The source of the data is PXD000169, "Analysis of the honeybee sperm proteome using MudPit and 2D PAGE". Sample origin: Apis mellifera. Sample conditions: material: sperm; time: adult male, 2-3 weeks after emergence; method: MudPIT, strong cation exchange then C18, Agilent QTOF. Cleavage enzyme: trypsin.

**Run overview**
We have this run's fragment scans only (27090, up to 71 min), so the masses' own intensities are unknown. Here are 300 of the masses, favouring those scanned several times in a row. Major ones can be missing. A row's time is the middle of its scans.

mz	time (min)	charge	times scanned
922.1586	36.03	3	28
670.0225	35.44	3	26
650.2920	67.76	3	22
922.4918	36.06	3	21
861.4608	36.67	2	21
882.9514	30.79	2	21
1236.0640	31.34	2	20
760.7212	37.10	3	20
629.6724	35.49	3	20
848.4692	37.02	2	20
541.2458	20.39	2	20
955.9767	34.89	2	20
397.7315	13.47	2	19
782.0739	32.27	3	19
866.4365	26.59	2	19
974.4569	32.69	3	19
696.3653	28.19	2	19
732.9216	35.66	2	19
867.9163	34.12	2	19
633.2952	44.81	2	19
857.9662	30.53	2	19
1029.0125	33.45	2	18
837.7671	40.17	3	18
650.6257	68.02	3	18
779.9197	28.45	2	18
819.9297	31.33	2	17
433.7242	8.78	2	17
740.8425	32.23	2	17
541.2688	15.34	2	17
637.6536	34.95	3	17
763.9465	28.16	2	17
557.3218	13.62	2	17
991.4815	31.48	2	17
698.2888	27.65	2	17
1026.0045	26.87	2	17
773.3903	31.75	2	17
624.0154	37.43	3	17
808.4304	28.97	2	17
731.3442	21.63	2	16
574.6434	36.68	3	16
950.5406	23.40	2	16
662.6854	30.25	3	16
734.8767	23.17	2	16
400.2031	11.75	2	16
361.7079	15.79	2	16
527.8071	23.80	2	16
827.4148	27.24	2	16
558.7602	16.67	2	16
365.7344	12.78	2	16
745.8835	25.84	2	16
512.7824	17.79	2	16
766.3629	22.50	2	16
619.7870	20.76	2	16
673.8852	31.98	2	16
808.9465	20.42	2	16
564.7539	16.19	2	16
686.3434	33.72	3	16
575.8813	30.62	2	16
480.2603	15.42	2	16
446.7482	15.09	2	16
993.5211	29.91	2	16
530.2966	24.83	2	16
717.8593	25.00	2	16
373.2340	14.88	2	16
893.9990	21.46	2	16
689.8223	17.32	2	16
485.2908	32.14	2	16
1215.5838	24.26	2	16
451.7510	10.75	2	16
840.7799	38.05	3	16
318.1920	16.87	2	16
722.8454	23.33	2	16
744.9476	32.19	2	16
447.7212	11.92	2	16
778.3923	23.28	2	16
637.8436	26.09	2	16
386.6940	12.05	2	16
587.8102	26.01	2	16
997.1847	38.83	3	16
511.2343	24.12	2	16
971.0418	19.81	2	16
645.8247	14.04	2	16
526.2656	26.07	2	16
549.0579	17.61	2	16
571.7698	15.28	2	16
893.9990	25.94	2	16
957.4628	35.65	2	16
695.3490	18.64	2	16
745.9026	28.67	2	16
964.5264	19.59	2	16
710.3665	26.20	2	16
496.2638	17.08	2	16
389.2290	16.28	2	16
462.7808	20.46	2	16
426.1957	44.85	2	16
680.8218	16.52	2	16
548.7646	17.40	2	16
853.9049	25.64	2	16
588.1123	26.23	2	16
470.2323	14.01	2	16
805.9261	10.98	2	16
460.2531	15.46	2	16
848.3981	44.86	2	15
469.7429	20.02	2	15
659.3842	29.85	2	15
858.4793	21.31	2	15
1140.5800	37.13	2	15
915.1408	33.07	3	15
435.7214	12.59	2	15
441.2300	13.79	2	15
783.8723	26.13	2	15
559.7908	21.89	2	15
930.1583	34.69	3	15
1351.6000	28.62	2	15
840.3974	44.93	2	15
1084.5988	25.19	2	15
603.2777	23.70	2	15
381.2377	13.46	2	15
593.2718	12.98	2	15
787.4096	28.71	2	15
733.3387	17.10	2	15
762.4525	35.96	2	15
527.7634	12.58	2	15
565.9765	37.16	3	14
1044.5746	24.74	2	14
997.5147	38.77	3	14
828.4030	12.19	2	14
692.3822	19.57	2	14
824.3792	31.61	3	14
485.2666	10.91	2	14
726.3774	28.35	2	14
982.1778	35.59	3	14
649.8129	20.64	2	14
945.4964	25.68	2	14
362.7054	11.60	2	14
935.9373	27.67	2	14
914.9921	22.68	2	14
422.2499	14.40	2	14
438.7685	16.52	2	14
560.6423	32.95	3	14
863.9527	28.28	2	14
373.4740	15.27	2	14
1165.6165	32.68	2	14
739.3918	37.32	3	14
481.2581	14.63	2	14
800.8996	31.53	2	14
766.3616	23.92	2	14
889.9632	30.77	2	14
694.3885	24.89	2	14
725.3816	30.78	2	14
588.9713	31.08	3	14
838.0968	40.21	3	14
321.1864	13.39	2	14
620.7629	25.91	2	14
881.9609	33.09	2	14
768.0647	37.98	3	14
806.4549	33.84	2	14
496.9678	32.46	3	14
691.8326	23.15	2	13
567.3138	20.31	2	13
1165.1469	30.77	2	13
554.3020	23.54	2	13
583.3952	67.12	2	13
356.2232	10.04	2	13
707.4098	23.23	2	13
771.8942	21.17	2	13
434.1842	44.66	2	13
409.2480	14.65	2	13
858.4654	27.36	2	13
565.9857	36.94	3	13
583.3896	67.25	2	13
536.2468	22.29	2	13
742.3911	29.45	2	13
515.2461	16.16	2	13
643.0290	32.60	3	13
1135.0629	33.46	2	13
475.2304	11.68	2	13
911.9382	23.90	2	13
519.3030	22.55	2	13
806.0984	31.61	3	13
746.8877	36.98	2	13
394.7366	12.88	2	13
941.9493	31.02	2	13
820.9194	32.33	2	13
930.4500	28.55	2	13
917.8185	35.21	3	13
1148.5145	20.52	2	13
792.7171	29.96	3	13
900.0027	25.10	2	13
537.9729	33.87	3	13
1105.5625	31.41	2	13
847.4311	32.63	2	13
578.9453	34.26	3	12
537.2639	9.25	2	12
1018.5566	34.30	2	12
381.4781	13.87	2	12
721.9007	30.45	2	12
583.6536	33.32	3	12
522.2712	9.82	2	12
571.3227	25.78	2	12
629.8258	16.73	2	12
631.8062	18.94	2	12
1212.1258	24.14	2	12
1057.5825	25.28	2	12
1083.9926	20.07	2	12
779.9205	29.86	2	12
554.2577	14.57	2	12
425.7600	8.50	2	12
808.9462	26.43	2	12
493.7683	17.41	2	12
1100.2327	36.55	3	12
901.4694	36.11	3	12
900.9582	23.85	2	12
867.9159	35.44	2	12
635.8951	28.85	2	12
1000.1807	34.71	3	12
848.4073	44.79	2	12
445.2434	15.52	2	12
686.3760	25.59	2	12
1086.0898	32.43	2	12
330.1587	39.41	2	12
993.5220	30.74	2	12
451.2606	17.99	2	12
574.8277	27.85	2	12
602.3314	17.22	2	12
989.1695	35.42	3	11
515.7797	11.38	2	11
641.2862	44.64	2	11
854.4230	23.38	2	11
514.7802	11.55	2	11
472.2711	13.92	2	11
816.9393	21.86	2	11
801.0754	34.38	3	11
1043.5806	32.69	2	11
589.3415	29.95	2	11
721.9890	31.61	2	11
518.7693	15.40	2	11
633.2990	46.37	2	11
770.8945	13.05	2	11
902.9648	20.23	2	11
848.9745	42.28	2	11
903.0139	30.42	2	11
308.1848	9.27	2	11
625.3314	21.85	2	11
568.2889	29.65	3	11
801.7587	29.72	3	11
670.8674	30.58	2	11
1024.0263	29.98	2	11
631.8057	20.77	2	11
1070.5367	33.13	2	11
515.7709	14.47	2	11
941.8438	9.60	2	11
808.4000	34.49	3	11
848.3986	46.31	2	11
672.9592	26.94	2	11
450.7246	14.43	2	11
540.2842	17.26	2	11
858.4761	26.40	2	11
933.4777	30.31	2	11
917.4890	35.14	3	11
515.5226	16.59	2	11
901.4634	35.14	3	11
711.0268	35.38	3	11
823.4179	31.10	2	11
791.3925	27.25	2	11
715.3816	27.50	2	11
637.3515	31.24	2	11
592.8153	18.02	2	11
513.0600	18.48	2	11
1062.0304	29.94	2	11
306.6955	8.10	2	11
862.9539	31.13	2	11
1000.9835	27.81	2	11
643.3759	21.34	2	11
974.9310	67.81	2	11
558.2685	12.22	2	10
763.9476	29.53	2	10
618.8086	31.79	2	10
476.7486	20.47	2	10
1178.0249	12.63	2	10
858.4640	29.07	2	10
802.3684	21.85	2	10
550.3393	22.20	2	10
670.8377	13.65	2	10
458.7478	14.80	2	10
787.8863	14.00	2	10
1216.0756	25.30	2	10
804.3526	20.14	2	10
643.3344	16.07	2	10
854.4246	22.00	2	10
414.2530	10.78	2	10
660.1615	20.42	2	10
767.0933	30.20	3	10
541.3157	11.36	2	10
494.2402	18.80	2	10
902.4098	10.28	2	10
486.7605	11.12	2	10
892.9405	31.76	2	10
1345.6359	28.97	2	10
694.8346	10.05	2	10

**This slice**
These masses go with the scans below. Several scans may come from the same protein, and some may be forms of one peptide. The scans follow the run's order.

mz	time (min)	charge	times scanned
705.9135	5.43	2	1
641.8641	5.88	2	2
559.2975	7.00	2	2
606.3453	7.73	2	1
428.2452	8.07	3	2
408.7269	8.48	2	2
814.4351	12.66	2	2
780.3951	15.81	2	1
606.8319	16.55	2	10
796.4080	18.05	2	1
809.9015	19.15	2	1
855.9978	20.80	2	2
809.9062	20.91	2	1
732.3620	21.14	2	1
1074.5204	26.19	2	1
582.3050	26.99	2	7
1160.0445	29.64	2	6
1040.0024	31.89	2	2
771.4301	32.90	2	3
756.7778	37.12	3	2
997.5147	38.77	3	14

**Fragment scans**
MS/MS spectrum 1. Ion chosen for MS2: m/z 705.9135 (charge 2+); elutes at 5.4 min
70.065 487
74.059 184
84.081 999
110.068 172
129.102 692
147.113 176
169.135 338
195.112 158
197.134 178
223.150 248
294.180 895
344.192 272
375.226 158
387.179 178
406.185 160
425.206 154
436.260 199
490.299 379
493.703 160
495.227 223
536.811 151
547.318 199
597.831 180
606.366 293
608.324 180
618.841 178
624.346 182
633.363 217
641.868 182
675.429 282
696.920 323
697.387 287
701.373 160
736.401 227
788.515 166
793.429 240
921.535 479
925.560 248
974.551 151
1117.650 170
Peak labels: [(147.113, "y1"), (294.180, "y2"), (490.299, "y4"), (675.429, "y6"), (788.515, "y7"), (925.560, "y8"), (606.366, "y11++"), (641.868, "y12++"), (736.401, "b7"), (793.429, "b8"), (921.535, "b9"), (1117.650, "b11"), (129.102, "y1-H2O"), (597.831, "y11-NH3++"), (633.363, "y12-NH3++"), (624.346, "b12-NH3++"), (696.920, "p-H2O++"), (697.387, "p-NH3++"), (344.192, "internal PVF"), (70.065, "imm. P"), (74.059, "imm. T"), (84.081, "imm. K-NH3")]
Candidate: KAGTQHLGKPVFK (prob. 0.99)

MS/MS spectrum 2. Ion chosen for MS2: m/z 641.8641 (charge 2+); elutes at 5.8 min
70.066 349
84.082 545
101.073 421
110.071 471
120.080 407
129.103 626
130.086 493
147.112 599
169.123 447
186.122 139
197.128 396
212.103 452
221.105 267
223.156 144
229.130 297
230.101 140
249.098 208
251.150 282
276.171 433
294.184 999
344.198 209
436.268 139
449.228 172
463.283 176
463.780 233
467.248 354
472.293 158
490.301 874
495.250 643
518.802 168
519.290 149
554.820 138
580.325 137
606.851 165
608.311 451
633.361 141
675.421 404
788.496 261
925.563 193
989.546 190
Against scan 1, the neutral mass is about 128.10 Da lighter. The peaks in common include that scan's y1, y2, y4, y6 and y8. Moved by the same mass: that scan's b7 to 608.311 (b6 here), b11 to 989.546 (b10 here).
Peak labels: [(147.112, "y1"), (294.184, "y2"), (490.301, "y4"), (675.421, "y6"), (788.496, "y7"), (925.563, "y8"), (463.283, "y8++"), (608.311, "b6"), (989.546, "b10"), (129.103, "y1-H2O"), (130.086, "y1-NH3"), (276.171, "y2-H2O"), (472.293, "y4-H2O"), (518.802, "y9-NH3++"), (212.103, "b3-H2O"), (101.073, "a2"), (580.325, "a6"), (633.361, "p-NH3++"), (186.122, "internal GK"), (197.128, "internal PV"), (223.156, "internal HL-CO"), (251.150, "internal HL"), (344.198, "internal PVF"), (436.268, "internal HLGK"), (70.066, "imm. P"), (84.082, "imm. K-NH3"), (110.071, "imm. H"), (120.080, "imm. F")]
Candidate: AGTQHLGKPVFK (prob. 0.99)

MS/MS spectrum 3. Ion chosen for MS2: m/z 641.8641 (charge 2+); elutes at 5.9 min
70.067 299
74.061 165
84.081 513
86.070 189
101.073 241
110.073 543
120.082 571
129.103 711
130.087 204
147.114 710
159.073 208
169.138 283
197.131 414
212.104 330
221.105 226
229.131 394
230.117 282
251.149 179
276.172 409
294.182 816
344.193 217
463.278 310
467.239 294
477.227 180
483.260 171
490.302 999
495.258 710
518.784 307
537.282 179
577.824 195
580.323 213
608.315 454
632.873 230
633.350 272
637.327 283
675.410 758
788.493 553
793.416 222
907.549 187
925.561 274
The same precursor as scan 2 and at about the same time. The peaks in common include scan 2's b6, y1, y2, y4, y6, y7, y8 and y8++.
Peak labels: [(147.114, "y1"), (294.182, "y2"), (490.302, "y4"), (675.410, "y6"), (788.493, "y7"), (925.561, "y8"), (463.278, "y8++"), (577.824, "y10++"), (230.117, "b3"), (608.315, "b6"), (793.416, "b8"), (129.103, "y1-H2O"), (130.087, "y1-NH3"), (276.172, "y2-H2O"), (518.784, "y9-NH3++"), (212.104, "b3-H2O"), (477.227, "b5-H2O"), (101.073, "a2"), (580.323, "a6"), (632.873, "p-H2O++"), (633.350, "p-NH3++"), (159.073, "internal GT"), (197.131, "internal PV"), (251.149, "internal HL"), (344.193, "internal PVF"), (70.067, "imm. P"), (74.061, "imm. T"), (84.081, "imm. K-NH3"), (110.073, "imm. H"), (120.082, "imm. F")]
Candidate: AGTQHLGKPVFK (prob. 0.99)

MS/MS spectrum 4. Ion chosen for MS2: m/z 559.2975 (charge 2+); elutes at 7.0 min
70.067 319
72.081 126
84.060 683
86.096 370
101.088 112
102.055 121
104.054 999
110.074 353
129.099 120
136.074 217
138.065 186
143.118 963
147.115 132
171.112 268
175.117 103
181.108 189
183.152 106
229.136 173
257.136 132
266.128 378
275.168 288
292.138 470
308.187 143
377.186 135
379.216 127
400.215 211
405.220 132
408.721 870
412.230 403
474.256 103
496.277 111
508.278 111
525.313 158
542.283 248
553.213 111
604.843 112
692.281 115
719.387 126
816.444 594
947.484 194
Peak labels: [(147.115, "y1"), (275.168, "y2"), (412.230, "y3"), (525.313, "y4"), (719.387, "y6"), (816.444, "y7"), (408.721, "y7++"), (947.484, "y8"), (474.256, "y8++"), (171.112, "b2"), (129.099, "y1-H2O"), (508.278, "y4-NH3"), (400.215, "y7-NH3++"), (143.118, "a2"), (266.128, "internal HQ"), (292.138, "internal PGH"), (405.220, "internal PGHI"), (542.283, "internal PGHIH"), (70.067, "imm. P"), (86.096, "imm. L/I"), (104.054, "imm. M"), (110.074, "imm. H")]
Candidate: GIMPGHIHQK (prob. 0.99)

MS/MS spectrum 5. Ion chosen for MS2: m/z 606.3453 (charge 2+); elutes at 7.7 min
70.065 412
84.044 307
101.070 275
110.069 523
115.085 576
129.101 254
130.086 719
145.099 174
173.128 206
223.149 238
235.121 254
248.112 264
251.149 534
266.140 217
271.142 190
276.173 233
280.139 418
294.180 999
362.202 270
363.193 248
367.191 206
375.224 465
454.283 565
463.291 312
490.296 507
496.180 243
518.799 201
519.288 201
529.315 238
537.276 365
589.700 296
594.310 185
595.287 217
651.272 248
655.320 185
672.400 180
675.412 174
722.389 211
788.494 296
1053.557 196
Relative to scan 2, the neutral mass is about 71.04 Da lighter. Shared peaks include that scan's y2, y4, y6, y7 and y8++. Moved by the same mass: that scan's b6 to 537.276 (b5 here).
Peak labels: [(294.180, "y2"), (490.296, "y4"), (675.412, "y6"), (788.494, "y7"), (463.291, "y8++"), (537.276, "b5"), (594.310, "b6"), (722.389, "b7"), (129.101, "y1-H2O"), (130.086, "y1-NH3"), (276.173, "y2-H2O"), (518.799, "y9-NH3++"), (70.065, "imm. P"), (84.044, "imm. Q-NH3"), (101.070, "imm. Q"), (110.069, "imm. H")]
Candidate: GTQHLGKPVFK (prob. 0.99)

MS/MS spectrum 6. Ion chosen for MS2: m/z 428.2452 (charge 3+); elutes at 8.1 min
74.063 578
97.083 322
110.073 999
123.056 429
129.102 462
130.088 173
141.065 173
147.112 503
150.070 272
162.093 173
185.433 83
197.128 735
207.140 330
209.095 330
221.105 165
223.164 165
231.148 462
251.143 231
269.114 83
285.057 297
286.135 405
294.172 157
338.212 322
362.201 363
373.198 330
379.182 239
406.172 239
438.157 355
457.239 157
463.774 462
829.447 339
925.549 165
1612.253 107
Peak labels: [(147.112, "y1"), (197.128, "y3++"), (338.212, "y6++"), (925.549, "y8"), (129.102, "y1-H2O"), (130.088, "y1-NH3"), (110.073, "imm. H")]
Candidate: AGTQHLGKPVFK (prob. 0.90)

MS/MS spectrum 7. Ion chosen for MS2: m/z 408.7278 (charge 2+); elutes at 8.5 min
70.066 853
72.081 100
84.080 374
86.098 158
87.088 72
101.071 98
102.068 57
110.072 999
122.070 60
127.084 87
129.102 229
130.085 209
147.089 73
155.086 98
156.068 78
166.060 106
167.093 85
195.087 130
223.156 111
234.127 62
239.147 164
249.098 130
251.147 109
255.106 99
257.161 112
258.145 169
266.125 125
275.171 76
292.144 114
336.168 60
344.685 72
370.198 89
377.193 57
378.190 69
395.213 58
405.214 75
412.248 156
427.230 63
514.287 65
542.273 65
Peak labels: [(275.171, "y2"), (155.086, "b2"), (292.144, "b3"), (405.214, "b4"), (542.273, "b5"), (129.102, "y1-H2O"), (130.085, "y1-NH3"), (257.161, "y2-H2O"), (258.145, "y2-NH3"), (395.213, "y3-NH3"), (127.084, "a2"), (514.287, "a5"), (167.093, "internal GH-CO"), (195.087, "internal GH"), (223.156, "internal HI-CO"), (251.147, "internal HI"), (266.125, "internal HQ"), (70.066, "imm. P"), (84.080, "imm. K-NH3"), (86.098, "imm. L/I"), (101.071, "imm. Q"), (110.072, "imm. H")]
Candidate: PGHIHQK (prob. 0.99)

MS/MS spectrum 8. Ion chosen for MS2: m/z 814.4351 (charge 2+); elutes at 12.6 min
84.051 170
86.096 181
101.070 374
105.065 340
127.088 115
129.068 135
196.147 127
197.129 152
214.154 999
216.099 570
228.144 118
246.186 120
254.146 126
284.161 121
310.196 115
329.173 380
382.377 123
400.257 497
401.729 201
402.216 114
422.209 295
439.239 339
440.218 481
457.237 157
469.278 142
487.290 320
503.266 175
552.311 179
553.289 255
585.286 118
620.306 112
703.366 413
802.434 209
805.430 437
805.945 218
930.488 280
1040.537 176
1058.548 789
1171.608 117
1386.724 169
Peak labels: [(246.186, "y2"), (400.257, "y4"), (487.290, "y5"), (703.366, "y7"), (802.434, "y8"), (401.729, "y8++"), (930.488, "y9"), (1058.548, "y10"), (1386.724, "y13"), (457.237, "b4"), (469.278, "y5-H2O"), (585.286, "y6-NH3"), (1040.537, "y10-H2O"), (439.239, "b4-H2O"), (440.218, "b4-NH3"), (552.311, "b5-H2O"), (553.289, "b5-NH3"), (101.070, "a1"), (214.154, "a2"), (805.430, "p-H2O++"), (216.099, "internal SQ"), (254.146, "internal PGV"), (86.096, "imm. L/I"), (805.945, "p-H2O++ iso1")]
Candidate: QISQIQQVTDSPGVK (prob. 0.99)

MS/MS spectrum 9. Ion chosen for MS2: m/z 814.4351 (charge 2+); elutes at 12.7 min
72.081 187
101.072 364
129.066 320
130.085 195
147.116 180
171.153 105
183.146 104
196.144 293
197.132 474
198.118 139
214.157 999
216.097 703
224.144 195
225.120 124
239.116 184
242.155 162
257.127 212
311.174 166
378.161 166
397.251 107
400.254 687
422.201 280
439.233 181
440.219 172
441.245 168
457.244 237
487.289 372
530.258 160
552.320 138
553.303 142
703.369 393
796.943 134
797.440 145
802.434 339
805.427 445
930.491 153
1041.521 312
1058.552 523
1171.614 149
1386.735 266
Same precursor as scan 8 and at about the same time. Recurring here: that scan's b4, y4, y5, y7, y8, y9, y10 and y13.
Peak labels: [(147.116, "y1"), (400.254, "y4"), (487.289, "y5"), (703.369, "y7"), (802.434, "y8"), (930.491, "y9"), (1058.552, "y10"), (1171.614, "y11"), (1386.735, "y13"), (242.155, "b2"), (457.244, "b4"), (130.085, "y1-NH3"), (1041.521, "y10-NH3"), (224.144, "b2-H2O"), (225.120, "b2-NH3"), (311.174, "b3-H2O"), (439.233, "b4-H2O"), (440.219, "b4-NH3"), (552.320, "b5-H2O"), (553.303, "b5-NH3"), (101.072, "a1"), (214.157, "a2"), (805.427, "p-H2O++"), (216.097, "internal SQ"), (257.127, "internal QQ"), (72.081, "imm. V")]
Candidate: QISQIQQVTDSPGVK (prob. 0.99)

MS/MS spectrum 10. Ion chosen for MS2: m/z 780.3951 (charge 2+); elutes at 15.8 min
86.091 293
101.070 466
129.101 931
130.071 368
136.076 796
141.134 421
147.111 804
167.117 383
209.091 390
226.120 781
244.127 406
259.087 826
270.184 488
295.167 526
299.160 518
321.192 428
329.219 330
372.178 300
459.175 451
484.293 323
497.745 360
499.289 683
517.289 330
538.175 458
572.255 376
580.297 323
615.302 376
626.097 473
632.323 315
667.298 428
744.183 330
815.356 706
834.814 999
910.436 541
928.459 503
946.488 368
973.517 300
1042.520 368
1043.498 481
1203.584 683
Peak labels: [(147.111, "y1"), (517.289, "y4"), (632.323, "y5"), (1203.584, "y10"), (244.127, "b2"), (615.302, "b5"), (815.356, "b7"), (928.459, "b8"), (1043.498, "b9"), (129.101, "y1-H2O"), (499.289, "y4-H2O"), (226.120, "b2-H2O"), (910.436, "b8-H2O"), (329.219, "a3"), (372.178, "internal IEE"), (459.175, "internal EEEA"), (101.070, "imm. Q")]
Candidate: DKIEEEAIDQIEK (prob. 0.99)

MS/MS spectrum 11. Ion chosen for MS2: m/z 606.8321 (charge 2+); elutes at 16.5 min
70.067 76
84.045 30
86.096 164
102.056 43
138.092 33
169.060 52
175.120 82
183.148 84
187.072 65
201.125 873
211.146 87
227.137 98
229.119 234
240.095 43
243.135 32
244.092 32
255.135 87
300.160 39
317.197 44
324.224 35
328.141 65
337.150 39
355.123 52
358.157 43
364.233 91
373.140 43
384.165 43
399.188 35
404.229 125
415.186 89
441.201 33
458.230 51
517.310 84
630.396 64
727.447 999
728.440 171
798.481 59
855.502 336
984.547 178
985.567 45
Peak labels: [(175.120, "y1"), (317.197, "y3"), (404.229, "y4"), (517.310, "y5"), (630.396, "y6"), (727.447, "y7"), (364.233, "y7++"), (798.481, "y8"), (855.502, "y9"), (984.547, "y10"), (229.119, "b2"), (358.157, "b3"), (415.186, "b4"), (300.160, "y3-NH3"), (201.125, "a2"), (169.060, "internal EG-H2O"), (183.148, "internal PL-CO"), (187.072, "internal EG"), (211.146, "internal PL"), (243.135, "internal LE"), (324.224, "internal PLL"), (70.067, "imm. P"), (84.045, "imm. E-H2O"), (86.096, "imm. L/I"), (102.056, "imm. E"), (728.440, "y7 iso1"), (985.567, "y10 iso1")]
Candidate: DLEGAPLLSAAR (prob. 0.90)

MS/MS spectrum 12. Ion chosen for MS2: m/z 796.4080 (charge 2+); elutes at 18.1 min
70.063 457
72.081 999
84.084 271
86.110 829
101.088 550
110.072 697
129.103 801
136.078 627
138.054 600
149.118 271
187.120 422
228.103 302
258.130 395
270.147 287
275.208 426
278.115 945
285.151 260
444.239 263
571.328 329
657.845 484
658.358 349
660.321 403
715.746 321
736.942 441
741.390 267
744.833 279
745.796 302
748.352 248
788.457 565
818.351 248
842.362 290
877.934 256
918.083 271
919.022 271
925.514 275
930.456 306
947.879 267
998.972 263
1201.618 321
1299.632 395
Peak labels: [(275.208, "y2"), (788.457, "y7"), (925.514, "y8"), (1201.618, "y10"), (657.845, "y11++"), (278.115, "b2"), (129.103, "y1-H2O"), (658.358, "y6-NH3"), (1299.632, "b11-H2O"), (72.081, "imm. V"), (110.072, "imm. H"), (136.078, "imm. Y")]
Candidate: YNIFEHLEGDVKK (prob. 0.90)

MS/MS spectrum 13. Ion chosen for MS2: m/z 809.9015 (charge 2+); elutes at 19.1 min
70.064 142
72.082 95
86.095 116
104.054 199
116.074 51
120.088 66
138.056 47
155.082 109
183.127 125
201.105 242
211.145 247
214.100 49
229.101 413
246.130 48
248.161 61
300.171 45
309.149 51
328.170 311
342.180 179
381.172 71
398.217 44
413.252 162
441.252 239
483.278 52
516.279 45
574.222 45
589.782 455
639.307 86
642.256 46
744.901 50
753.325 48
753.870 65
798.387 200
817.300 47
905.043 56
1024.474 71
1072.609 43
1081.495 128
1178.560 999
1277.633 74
Peak labels: [(798.387, "y7"), (1024.474, "y9"), (1081.495, "y10"), (1178.560, "y11"), (589.782, "y11++"), (1277.633, "y12"), (639.307, "y12++"), (211.145, "b2"), (342.180, "b3"), (441.252, "b4"), (413.252, "a4"), (155.082, "internal PG"), (201.105, "internal PM-CO"), (229.101, "internal PM"), (328.170, "internal PMV"), (381.172, "internal PGPE"), (70.064, "imm. P"), (72.082, "imm. V"), (86.095, "imm. L/I"), (104.054, "imm. M")]
Candidate: IPMVPGPEGAYNFAR (prob. 0.90)

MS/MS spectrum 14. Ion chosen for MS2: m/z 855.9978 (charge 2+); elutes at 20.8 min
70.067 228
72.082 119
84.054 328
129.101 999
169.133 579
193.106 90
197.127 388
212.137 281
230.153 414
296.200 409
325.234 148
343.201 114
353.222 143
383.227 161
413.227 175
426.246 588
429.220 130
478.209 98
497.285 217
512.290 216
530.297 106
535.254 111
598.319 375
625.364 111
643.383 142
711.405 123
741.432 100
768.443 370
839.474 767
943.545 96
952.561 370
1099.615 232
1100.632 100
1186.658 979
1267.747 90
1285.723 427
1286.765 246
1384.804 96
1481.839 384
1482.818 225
Peak labels: [(426.246, "y4"), (497.285, "y5"), (598.319, "y6"), (711.405, "y7"), (768.443, "y8"), (839.474, "y9"), (952.561, "y10"), (1099.615, "y11"), (1186.658, "y12"), (1384.804, "y14"), (1481.839, "y15"), (741.432, "y15++"), (230.153, "b2"), (943.545, "b9"), (1285.723, "b13"), (643.383, "b13++"), (212.137, "b2-H2O"), (1267.747, "b13-H2O"), (169.133, "internal PV-CO"), (197.127, "internal PV"), (296.200, "internal PVV"), (343.201, "internal AGIT"), (383.227, "internal PVVS"), (530.297, "internal PVVSF"), (70.067, "imm. P"), (72.082, "imm. V"), (1100.632, "y11 iso1"), (1482.818, "y15 iso1")]
Candidate: TKPVVSFIAGITAPPGR (prob. 0.99)

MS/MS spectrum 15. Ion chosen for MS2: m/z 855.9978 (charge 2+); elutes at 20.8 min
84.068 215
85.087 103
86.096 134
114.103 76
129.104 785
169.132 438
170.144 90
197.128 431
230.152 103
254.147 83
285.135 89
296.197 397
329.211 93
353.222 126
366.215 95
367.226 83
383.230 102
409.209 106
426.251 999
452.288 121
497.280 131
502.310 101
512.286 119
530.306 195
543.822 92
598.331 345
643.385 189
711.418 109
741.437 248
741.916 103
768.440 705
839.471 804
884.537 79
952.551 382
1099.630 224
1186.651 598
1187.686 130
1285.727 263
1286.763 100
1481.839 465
The same precursor as scan 14 and at about the same time. Shared peaks include that scan's y7, y8, y9, y10, y11, y12, y15 and y15++.
Peak labels: [(426.251, "y4"), (497.280, "y5"), (598.331, "y6"), (711.418, "y7"), (768.440, "y8"), (839.471, "y9"), (952.551, "y10"), (1099.630, "y11"), (1186.651, "y12"), (1481.839, "y15"), (741.437, "y15++"), (230.152, "b2"), (1285.727, "b13"), (643.385, "b13++"), (409.209, "y4-NH3"), (169.132, "internal PV-CO"), (197.128, "internal PV"), (296.197, "internal PVV"), (383.230, "internal PVVS"), (530.306, "internal PVVSF"), (86.096, "imm. L/I")]
Candidate: TKPVVSFIAGITAPPGR (prob. 0.99)

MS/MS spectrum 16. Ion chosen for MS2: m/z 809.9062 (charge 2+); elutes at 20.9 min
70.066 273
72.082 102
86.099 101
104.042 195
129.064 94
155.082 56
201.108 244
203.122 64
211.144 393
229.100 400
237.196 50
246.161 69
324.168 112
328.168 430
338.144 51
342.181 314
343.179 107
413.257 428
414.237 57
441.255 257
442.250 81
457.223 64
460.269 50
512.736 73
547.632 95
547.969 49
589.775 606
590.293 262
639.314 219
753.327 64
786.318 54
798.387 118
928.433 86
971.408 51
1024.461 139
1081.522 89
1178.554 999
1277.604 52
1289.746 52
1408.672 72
Same precursor as scan 13, but 2 min later. Shared peaks include scan 13's b2, b3, b4, y7, y9, y11, y11++ and y12++.
Peak labels: [(246.161, "y2"), (798.387, "y7"), (1024.461, "y9"), (512.736, "y9++"), (1081.522, "y10"), (1178.554, "y11"), (589.775, "y11++"), (1277.604, "y12"), (639.314, "y12++"), (1408.672, "y13"), (211.144, "b2"), (342.181, "b3"), (441.255, "b4"), (324.168, "b3-H2O"), (413.257, "a4"), (129.064, "internal GA"), (155.082, "internal PG"), (201.108, "internal PM-CO"), (229.100, "internal PM"), (328.168, "internal PMV"), (70.066, "imm. P"), (72.082, "imm. V"), (86.099, "imm. L/I"), (343.179, "b3 iso1")]
Candidate: IPMVPGPEGAYNFAR (prob. 0.99)

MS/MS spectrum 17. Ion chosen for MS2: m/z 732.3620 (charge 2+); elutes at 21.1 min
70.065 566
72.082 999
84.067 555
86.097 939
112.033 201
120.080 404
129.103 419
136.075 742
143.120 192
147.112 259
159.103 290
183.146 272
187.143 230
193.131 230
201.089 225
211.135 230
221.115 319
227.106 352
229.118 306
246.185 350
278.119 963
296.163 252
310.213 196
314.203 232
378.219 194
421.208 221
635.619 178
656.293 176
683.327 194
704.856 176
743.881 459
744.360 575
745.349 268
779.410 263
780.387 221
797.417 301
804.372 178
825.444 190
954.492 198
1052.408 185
Against scan 12, this peptide measures about 128.09 Da lighter. The peaks in common include that scan's b2. Moved by the same mass: scan 12's y2 to 147.112 (y1 here), y8 to 797.417 (y7 here).
Peak labels: [(147.112, "y1"), (246.185, "y2"), (797.417, "y7"), (278.119, "b2"), (804.372, "b6"), (129.103, "y1-H2O"), (779.410, "y7-H2O"), (780.387, "y7-NH3"), (72.082, "imm. V"), (86.097, "imm. L/I"), (120.080, "imm. F"), (136.075, "imm. Y")]
Candidate: YNIFEHLEGDVK (prob. 0.80)

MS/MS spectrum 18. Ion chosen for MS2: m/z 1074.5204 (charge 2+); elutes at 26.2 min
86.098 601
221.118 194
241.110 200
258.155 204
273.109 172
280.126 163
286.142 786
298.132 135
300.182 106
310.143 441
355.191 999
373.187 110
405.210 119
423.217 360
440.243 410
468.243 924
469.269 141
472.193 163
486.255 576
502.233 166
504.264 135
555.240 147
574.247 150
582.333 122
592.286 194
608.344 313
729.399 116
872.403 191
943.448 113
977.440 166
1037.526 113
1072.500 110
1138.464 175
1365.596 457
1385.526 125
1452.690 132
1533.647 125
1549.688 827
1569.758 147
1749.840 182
Peak labels: [(977.440, "y8"), (1365.596, "y12"), (1452.690, "y13"), (1549.688, "y14"), (1749.840, "y16"), (286.142, "b3"), (486.255, "b5"), (468.243, "b5-H2O"), (258.155, "a3"), (86.098, "imm. L/I")]
Candidate: DGIISIPSASTEALWESEDK (prob. 0.90)

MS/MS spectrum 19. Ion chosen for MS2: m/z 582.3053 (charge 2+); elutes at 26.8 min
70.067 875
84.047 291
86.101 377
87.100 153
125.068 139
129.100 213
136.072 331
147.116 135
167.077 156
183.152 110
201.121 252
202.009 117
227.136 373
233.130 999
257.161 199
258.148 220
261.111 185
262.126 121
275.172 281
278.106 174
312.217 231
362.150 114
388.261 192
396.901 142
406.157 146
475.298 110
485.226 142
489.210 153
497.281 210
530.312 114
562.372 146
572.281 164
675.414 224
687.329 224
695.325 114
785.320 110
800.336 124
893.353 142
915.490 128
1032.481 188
Peak labels: no ion series assigned
Candidate: no reliable match

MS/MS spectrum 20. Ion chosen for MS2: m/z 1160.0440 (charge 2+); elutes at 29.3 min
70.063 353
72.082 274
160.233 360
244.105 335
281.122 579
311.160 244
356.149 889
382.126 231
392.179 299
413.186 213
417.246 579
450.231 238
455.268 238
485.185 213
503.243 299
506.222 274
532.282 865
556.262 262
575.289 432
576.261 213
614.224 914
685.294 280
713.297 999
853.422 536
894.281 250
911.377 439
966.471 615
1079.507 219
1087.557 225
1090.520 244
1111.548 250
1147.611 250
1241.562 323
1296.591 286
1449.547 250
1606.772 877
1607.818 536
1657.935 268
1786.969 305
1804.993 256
Peak labels: [(575.289, "y5"), (966.471, "y8"), (1079.507, "y9"), (1606.772, "y14"), (713.297, "b6"), (911.377, "b8"), (685.294, "a6"), (392.179, "internal LYD"), (485.185, "internal PEEE"), (614.224, "internal PEEEE"), (70.063, "imm. P"), (72.082, "imm. V")]
Candidate: VPEEEEPTLTDILYDAEEAR (prob. 0.85)

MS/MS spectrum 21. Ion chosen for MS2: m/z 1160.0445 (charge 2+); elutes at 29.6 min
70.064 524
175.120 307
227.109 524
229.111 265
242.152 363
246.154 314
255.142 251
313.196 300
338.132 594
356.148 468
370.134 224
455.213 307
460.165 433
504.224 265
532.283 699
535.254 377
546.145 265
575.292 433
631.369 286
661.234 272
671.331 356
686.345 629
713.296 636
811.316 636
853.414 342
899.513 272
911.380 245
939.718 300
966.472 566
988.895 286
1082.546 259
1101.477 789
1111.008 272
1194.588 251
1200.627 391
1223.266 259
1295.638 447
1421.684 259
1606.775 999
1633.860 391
The same precursor as scan 20 and at about the same time. Shared peaks include scan 20's b6, b8, y5, y8 and y14.
Peak labels: [(175.120, "y1"), (246.154, "y2"), (504.224, "y4"), (575.292, "y5"), (966.472, "y8"), (1194.588, "y10"), (1295.638, "y11"), (1606.775, "y14"), (455.213, "b4"), (713.296, "b6"), (911.380, "b8"), (1101.477, "y19-H2O++"), (338.132, "internal PEE-H2O"), (356.148, "internal PEE"), (70.064, "imm. P")]
Candidate: VPEEEEPTLTDILYDAEEAR (prob. 0.99)

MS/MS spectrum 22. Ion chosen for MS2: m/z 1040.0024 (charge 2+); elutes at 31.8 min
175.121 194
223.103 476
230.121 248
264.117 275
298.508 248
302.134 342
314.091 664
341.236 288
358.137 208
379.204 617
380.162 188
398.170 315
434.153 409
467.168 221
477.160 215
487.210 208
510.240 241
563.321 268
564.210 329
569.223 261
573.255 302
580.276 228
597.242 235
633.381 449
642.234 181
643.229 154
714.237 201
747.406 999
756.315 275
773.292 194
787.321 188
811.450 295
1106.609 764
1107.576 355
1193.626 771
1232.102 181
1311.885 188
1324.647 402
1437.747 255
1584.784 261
Peak labels: [(175.121, "y1"), (633.381, "y5"), (747.406, "y6"), (1106.609, "y9"), (1193.626, "y10"), (1324.647, "y11"), (1437.747, "y12"), (1584.784, "y13"), (642.234, "b5"), (314.091, "b3-H2O"), (477.160, "b4-H2O"), (380.162, "internal SYF-H2O"), (398.170, "internal SYF"), (643.229, "b5 iso1")]
Candidate: DESYFIMSPYVNPFTLR (prob. 0.99)

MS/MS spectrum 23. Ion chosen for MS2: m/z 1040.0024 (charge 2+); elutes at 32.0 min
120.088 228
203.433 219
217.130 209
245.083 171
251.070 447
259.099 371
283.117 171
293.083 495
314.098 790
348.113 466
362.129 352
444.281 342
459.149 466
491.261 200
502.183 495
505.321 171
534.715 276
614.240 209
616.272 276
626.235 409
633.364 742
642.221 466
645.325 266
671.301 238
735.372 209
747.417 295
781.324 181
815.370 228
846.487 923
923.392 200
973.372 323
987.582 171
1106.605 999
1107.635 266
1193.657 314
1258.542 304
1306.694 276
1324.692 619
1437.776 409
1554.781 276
The same precursor as scan 22 and at about the same time. Shared peaks include scan 22's b5, y6, y9 and y12.
Peak labels: [(633.364, "y5"), (747.417, "y6"), (846.487, "y7"), (1106.605, "y9"), (1193.657, "y10"), (1324.692, "y11"), (1437.776, "y12"), (245.083, "b2"), (642.221, "b5"), (973.372, "b8"), (1306.694, "y11-H2O"), (314.098, "b3-H2O"), (614.240, "a5")]
Candidate: DESYFIMSPYVNPFTLR (prob. 0.99)

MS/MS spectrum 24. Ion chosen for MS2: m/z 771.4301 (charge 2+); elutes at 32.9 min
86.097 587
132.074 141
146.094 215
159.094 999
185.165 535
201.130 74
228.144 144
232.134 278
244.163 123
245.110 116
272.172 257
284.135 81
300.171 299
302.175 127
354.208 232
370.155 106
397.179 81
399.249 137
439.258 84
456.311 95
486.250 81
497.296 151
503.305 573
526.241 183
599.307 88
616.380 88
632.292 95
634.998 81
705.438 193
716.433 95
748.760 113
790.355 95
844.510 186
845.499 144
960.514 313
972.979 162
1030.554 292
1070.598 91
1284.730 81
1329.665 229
Peak labels: no ion series assigned
Candidate: unknown

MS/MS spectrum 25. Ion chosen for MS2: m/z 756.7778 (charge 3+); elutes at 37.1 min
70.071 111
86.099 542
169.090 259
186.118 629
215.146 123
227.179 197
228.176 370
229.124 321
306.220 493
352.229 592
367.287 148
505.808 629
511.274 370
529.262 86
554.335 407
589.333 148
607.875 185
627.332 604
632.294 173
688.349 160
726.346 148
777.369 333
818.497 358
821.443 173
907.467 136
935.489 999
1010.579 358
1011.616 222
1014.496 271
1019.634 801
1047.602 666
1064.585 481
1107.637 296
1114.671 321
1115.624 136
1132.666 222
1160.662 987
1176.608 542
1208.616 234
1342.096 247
Peak labels: no ion series assigned
Candidate: none found

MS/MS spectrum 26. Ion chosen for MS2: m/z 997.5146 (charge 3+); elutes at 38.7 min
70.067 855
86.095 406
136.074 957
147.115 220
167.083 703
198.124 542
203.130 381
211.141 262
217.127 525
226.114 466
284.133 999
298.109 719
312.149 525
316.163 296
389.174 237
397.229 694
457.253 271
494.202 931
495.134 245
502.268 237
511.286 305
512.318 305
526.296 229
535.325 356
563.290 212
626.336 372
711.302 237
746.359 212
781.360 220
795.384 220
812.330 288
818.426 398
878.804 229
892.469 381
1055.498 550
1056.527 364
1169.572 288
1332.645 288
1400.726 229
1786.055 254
Peak labels: [(147.115, "y1"), (512.318, "b5"), (626.336, "b6"), (1169.572, "b11"), (70.067, "imm. P"), (86.095, "imm. L/I")]
Candidate: TLTPVNDPTMVVEWFRDGRPIPQGHK (prob. 0.60) / VDIPSLPWPIAPFPQYLYPLDQYEK selected as M+1 (prob. 0.15)

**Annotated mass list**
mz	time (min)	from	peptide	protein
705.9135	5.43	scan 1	KAGTQHLGKPVFK	Succinate--CoA ligase [ADP/GDP-forming] subunit alpha, mitochondrial (A0A7M7R8B3)
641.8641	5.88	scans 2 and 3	AGTQHLGKPVFK	Succinate--CoA ligase [ADP/GDP-forming] subunit alpha, mitochondrial (A0A7M7R8B3)
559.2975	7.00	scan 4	GIMPGHIHQK	Succinate--CoA ligase [ADP/GDP-forming] subunit alpha, mitochondrial (A0A7M7R8B3)
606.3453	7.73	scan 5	GTQHLGKPVFK	Succinate--CoA ligase [ADP/GDP-forming] subunit alpha, mitochondrial (A0A7M7R8B3)
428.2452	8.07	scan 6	AGTQHLGKPVFK	Succinate--CoA ligase [ADP/GDP-forming] subunit alpha, mitochondrial (A0A7M7R8B3)
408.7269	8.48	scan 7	PGHIHQK	Succinate--CoA ligase [ADP/GDP-forming] subunit alpha, mitochondrial (A0A7M7R8B3)
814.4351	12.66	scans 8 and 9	QISQIQQVTDSPGVK	Uncharacterized protein LOC552292 isoform X1 (A0A7M7GNQ8)
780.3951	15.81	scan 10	DKIEEEAIDQIEK	Uncharacterized protein LOC552292 isoform X1 (A0A7M7GNQ8)
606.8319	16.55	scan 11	DLEGAPLLSAAR	Acetyltransferase component of pyruvate dehydrogenase complex (A0A7M7MQF4)
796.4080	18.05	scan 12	YNIFEHLEGDVKK	Glycerate kinase (A0A7M7GCB8)
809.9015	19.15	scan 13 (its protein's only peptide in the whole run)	IPMVPGPEGAYNFAR	Stress response protein NST1 (A0A7M7L7K1) (rests on one peptide)
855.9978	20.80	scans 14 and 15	TKPVVSFIAGITAPPGR	Succinate--CoA ligase [ADP/GDP-forming] subunit alpha, mitochondrial (A0A7M7R8B3)
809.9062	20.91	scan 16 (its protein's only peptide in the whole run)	IPMVPGPEGAYNFAR	Stress response protein NST1 (A0A7M7L7K1) (rests on one peptide)
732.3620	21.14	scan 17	YNIFEHLEGDVK (uncertain)	Glycerate kinase (A0A7M7GCB8), if the peptide is right
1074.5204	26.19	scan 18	DGIISIPSASTEALWESEDK	Glycerate kinase (A0A7M7GCB8)
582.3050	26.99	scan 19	unassigned	-
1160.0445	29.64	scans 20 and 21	VPEEEEPTLTDILYDAEEAR	Uncharacterized protein LOC552292 isoform X1 (A0A7M7GNQ8)
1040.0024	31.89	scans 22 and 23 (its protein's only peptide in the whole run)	DESYFIMSPYVNPFTLR	A disintegrin and metalloproteinase with thrombospondin motifs 12 (A0A7M7L7D0) (rests on one peptide)
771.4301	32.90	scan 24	unassigned	-
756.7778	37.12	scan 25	unassigned	-
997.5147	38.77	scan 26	TLTPVNDPTMVVEWFRDGRPIPQGHK (uncertain)	Titin (A0A7M7ML53), if the peptide is right

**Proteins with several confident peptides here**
- Scans 1, 2, 3, 4, 5, 6, 7, 14 and 15: 6 peptides of Succinate--CoA ligase [ADP/GDP-forming] subunit alpha, mitochondrial (LOC551403, A0A7M7R8B3). These scans cover residues 75-87, 169-178 and 271-287 of its 340 residues.
- Scans 8, 9, 10, 20 and 21: 3 peptides of Uncharacterized protein LOC552292 isoform X1 (LOC552292, A0A7M7GNQ8). These scans cover residues 94-113, 214-226 and 242-256 of its 383 residues.
- Scans 12 and 18: 2 peptides of Glycerate kinase (411541, A0A7M7GCB8). These scans cover residues 114-133 and 282-294 of its 720 residues. Scan 17 may belong here too.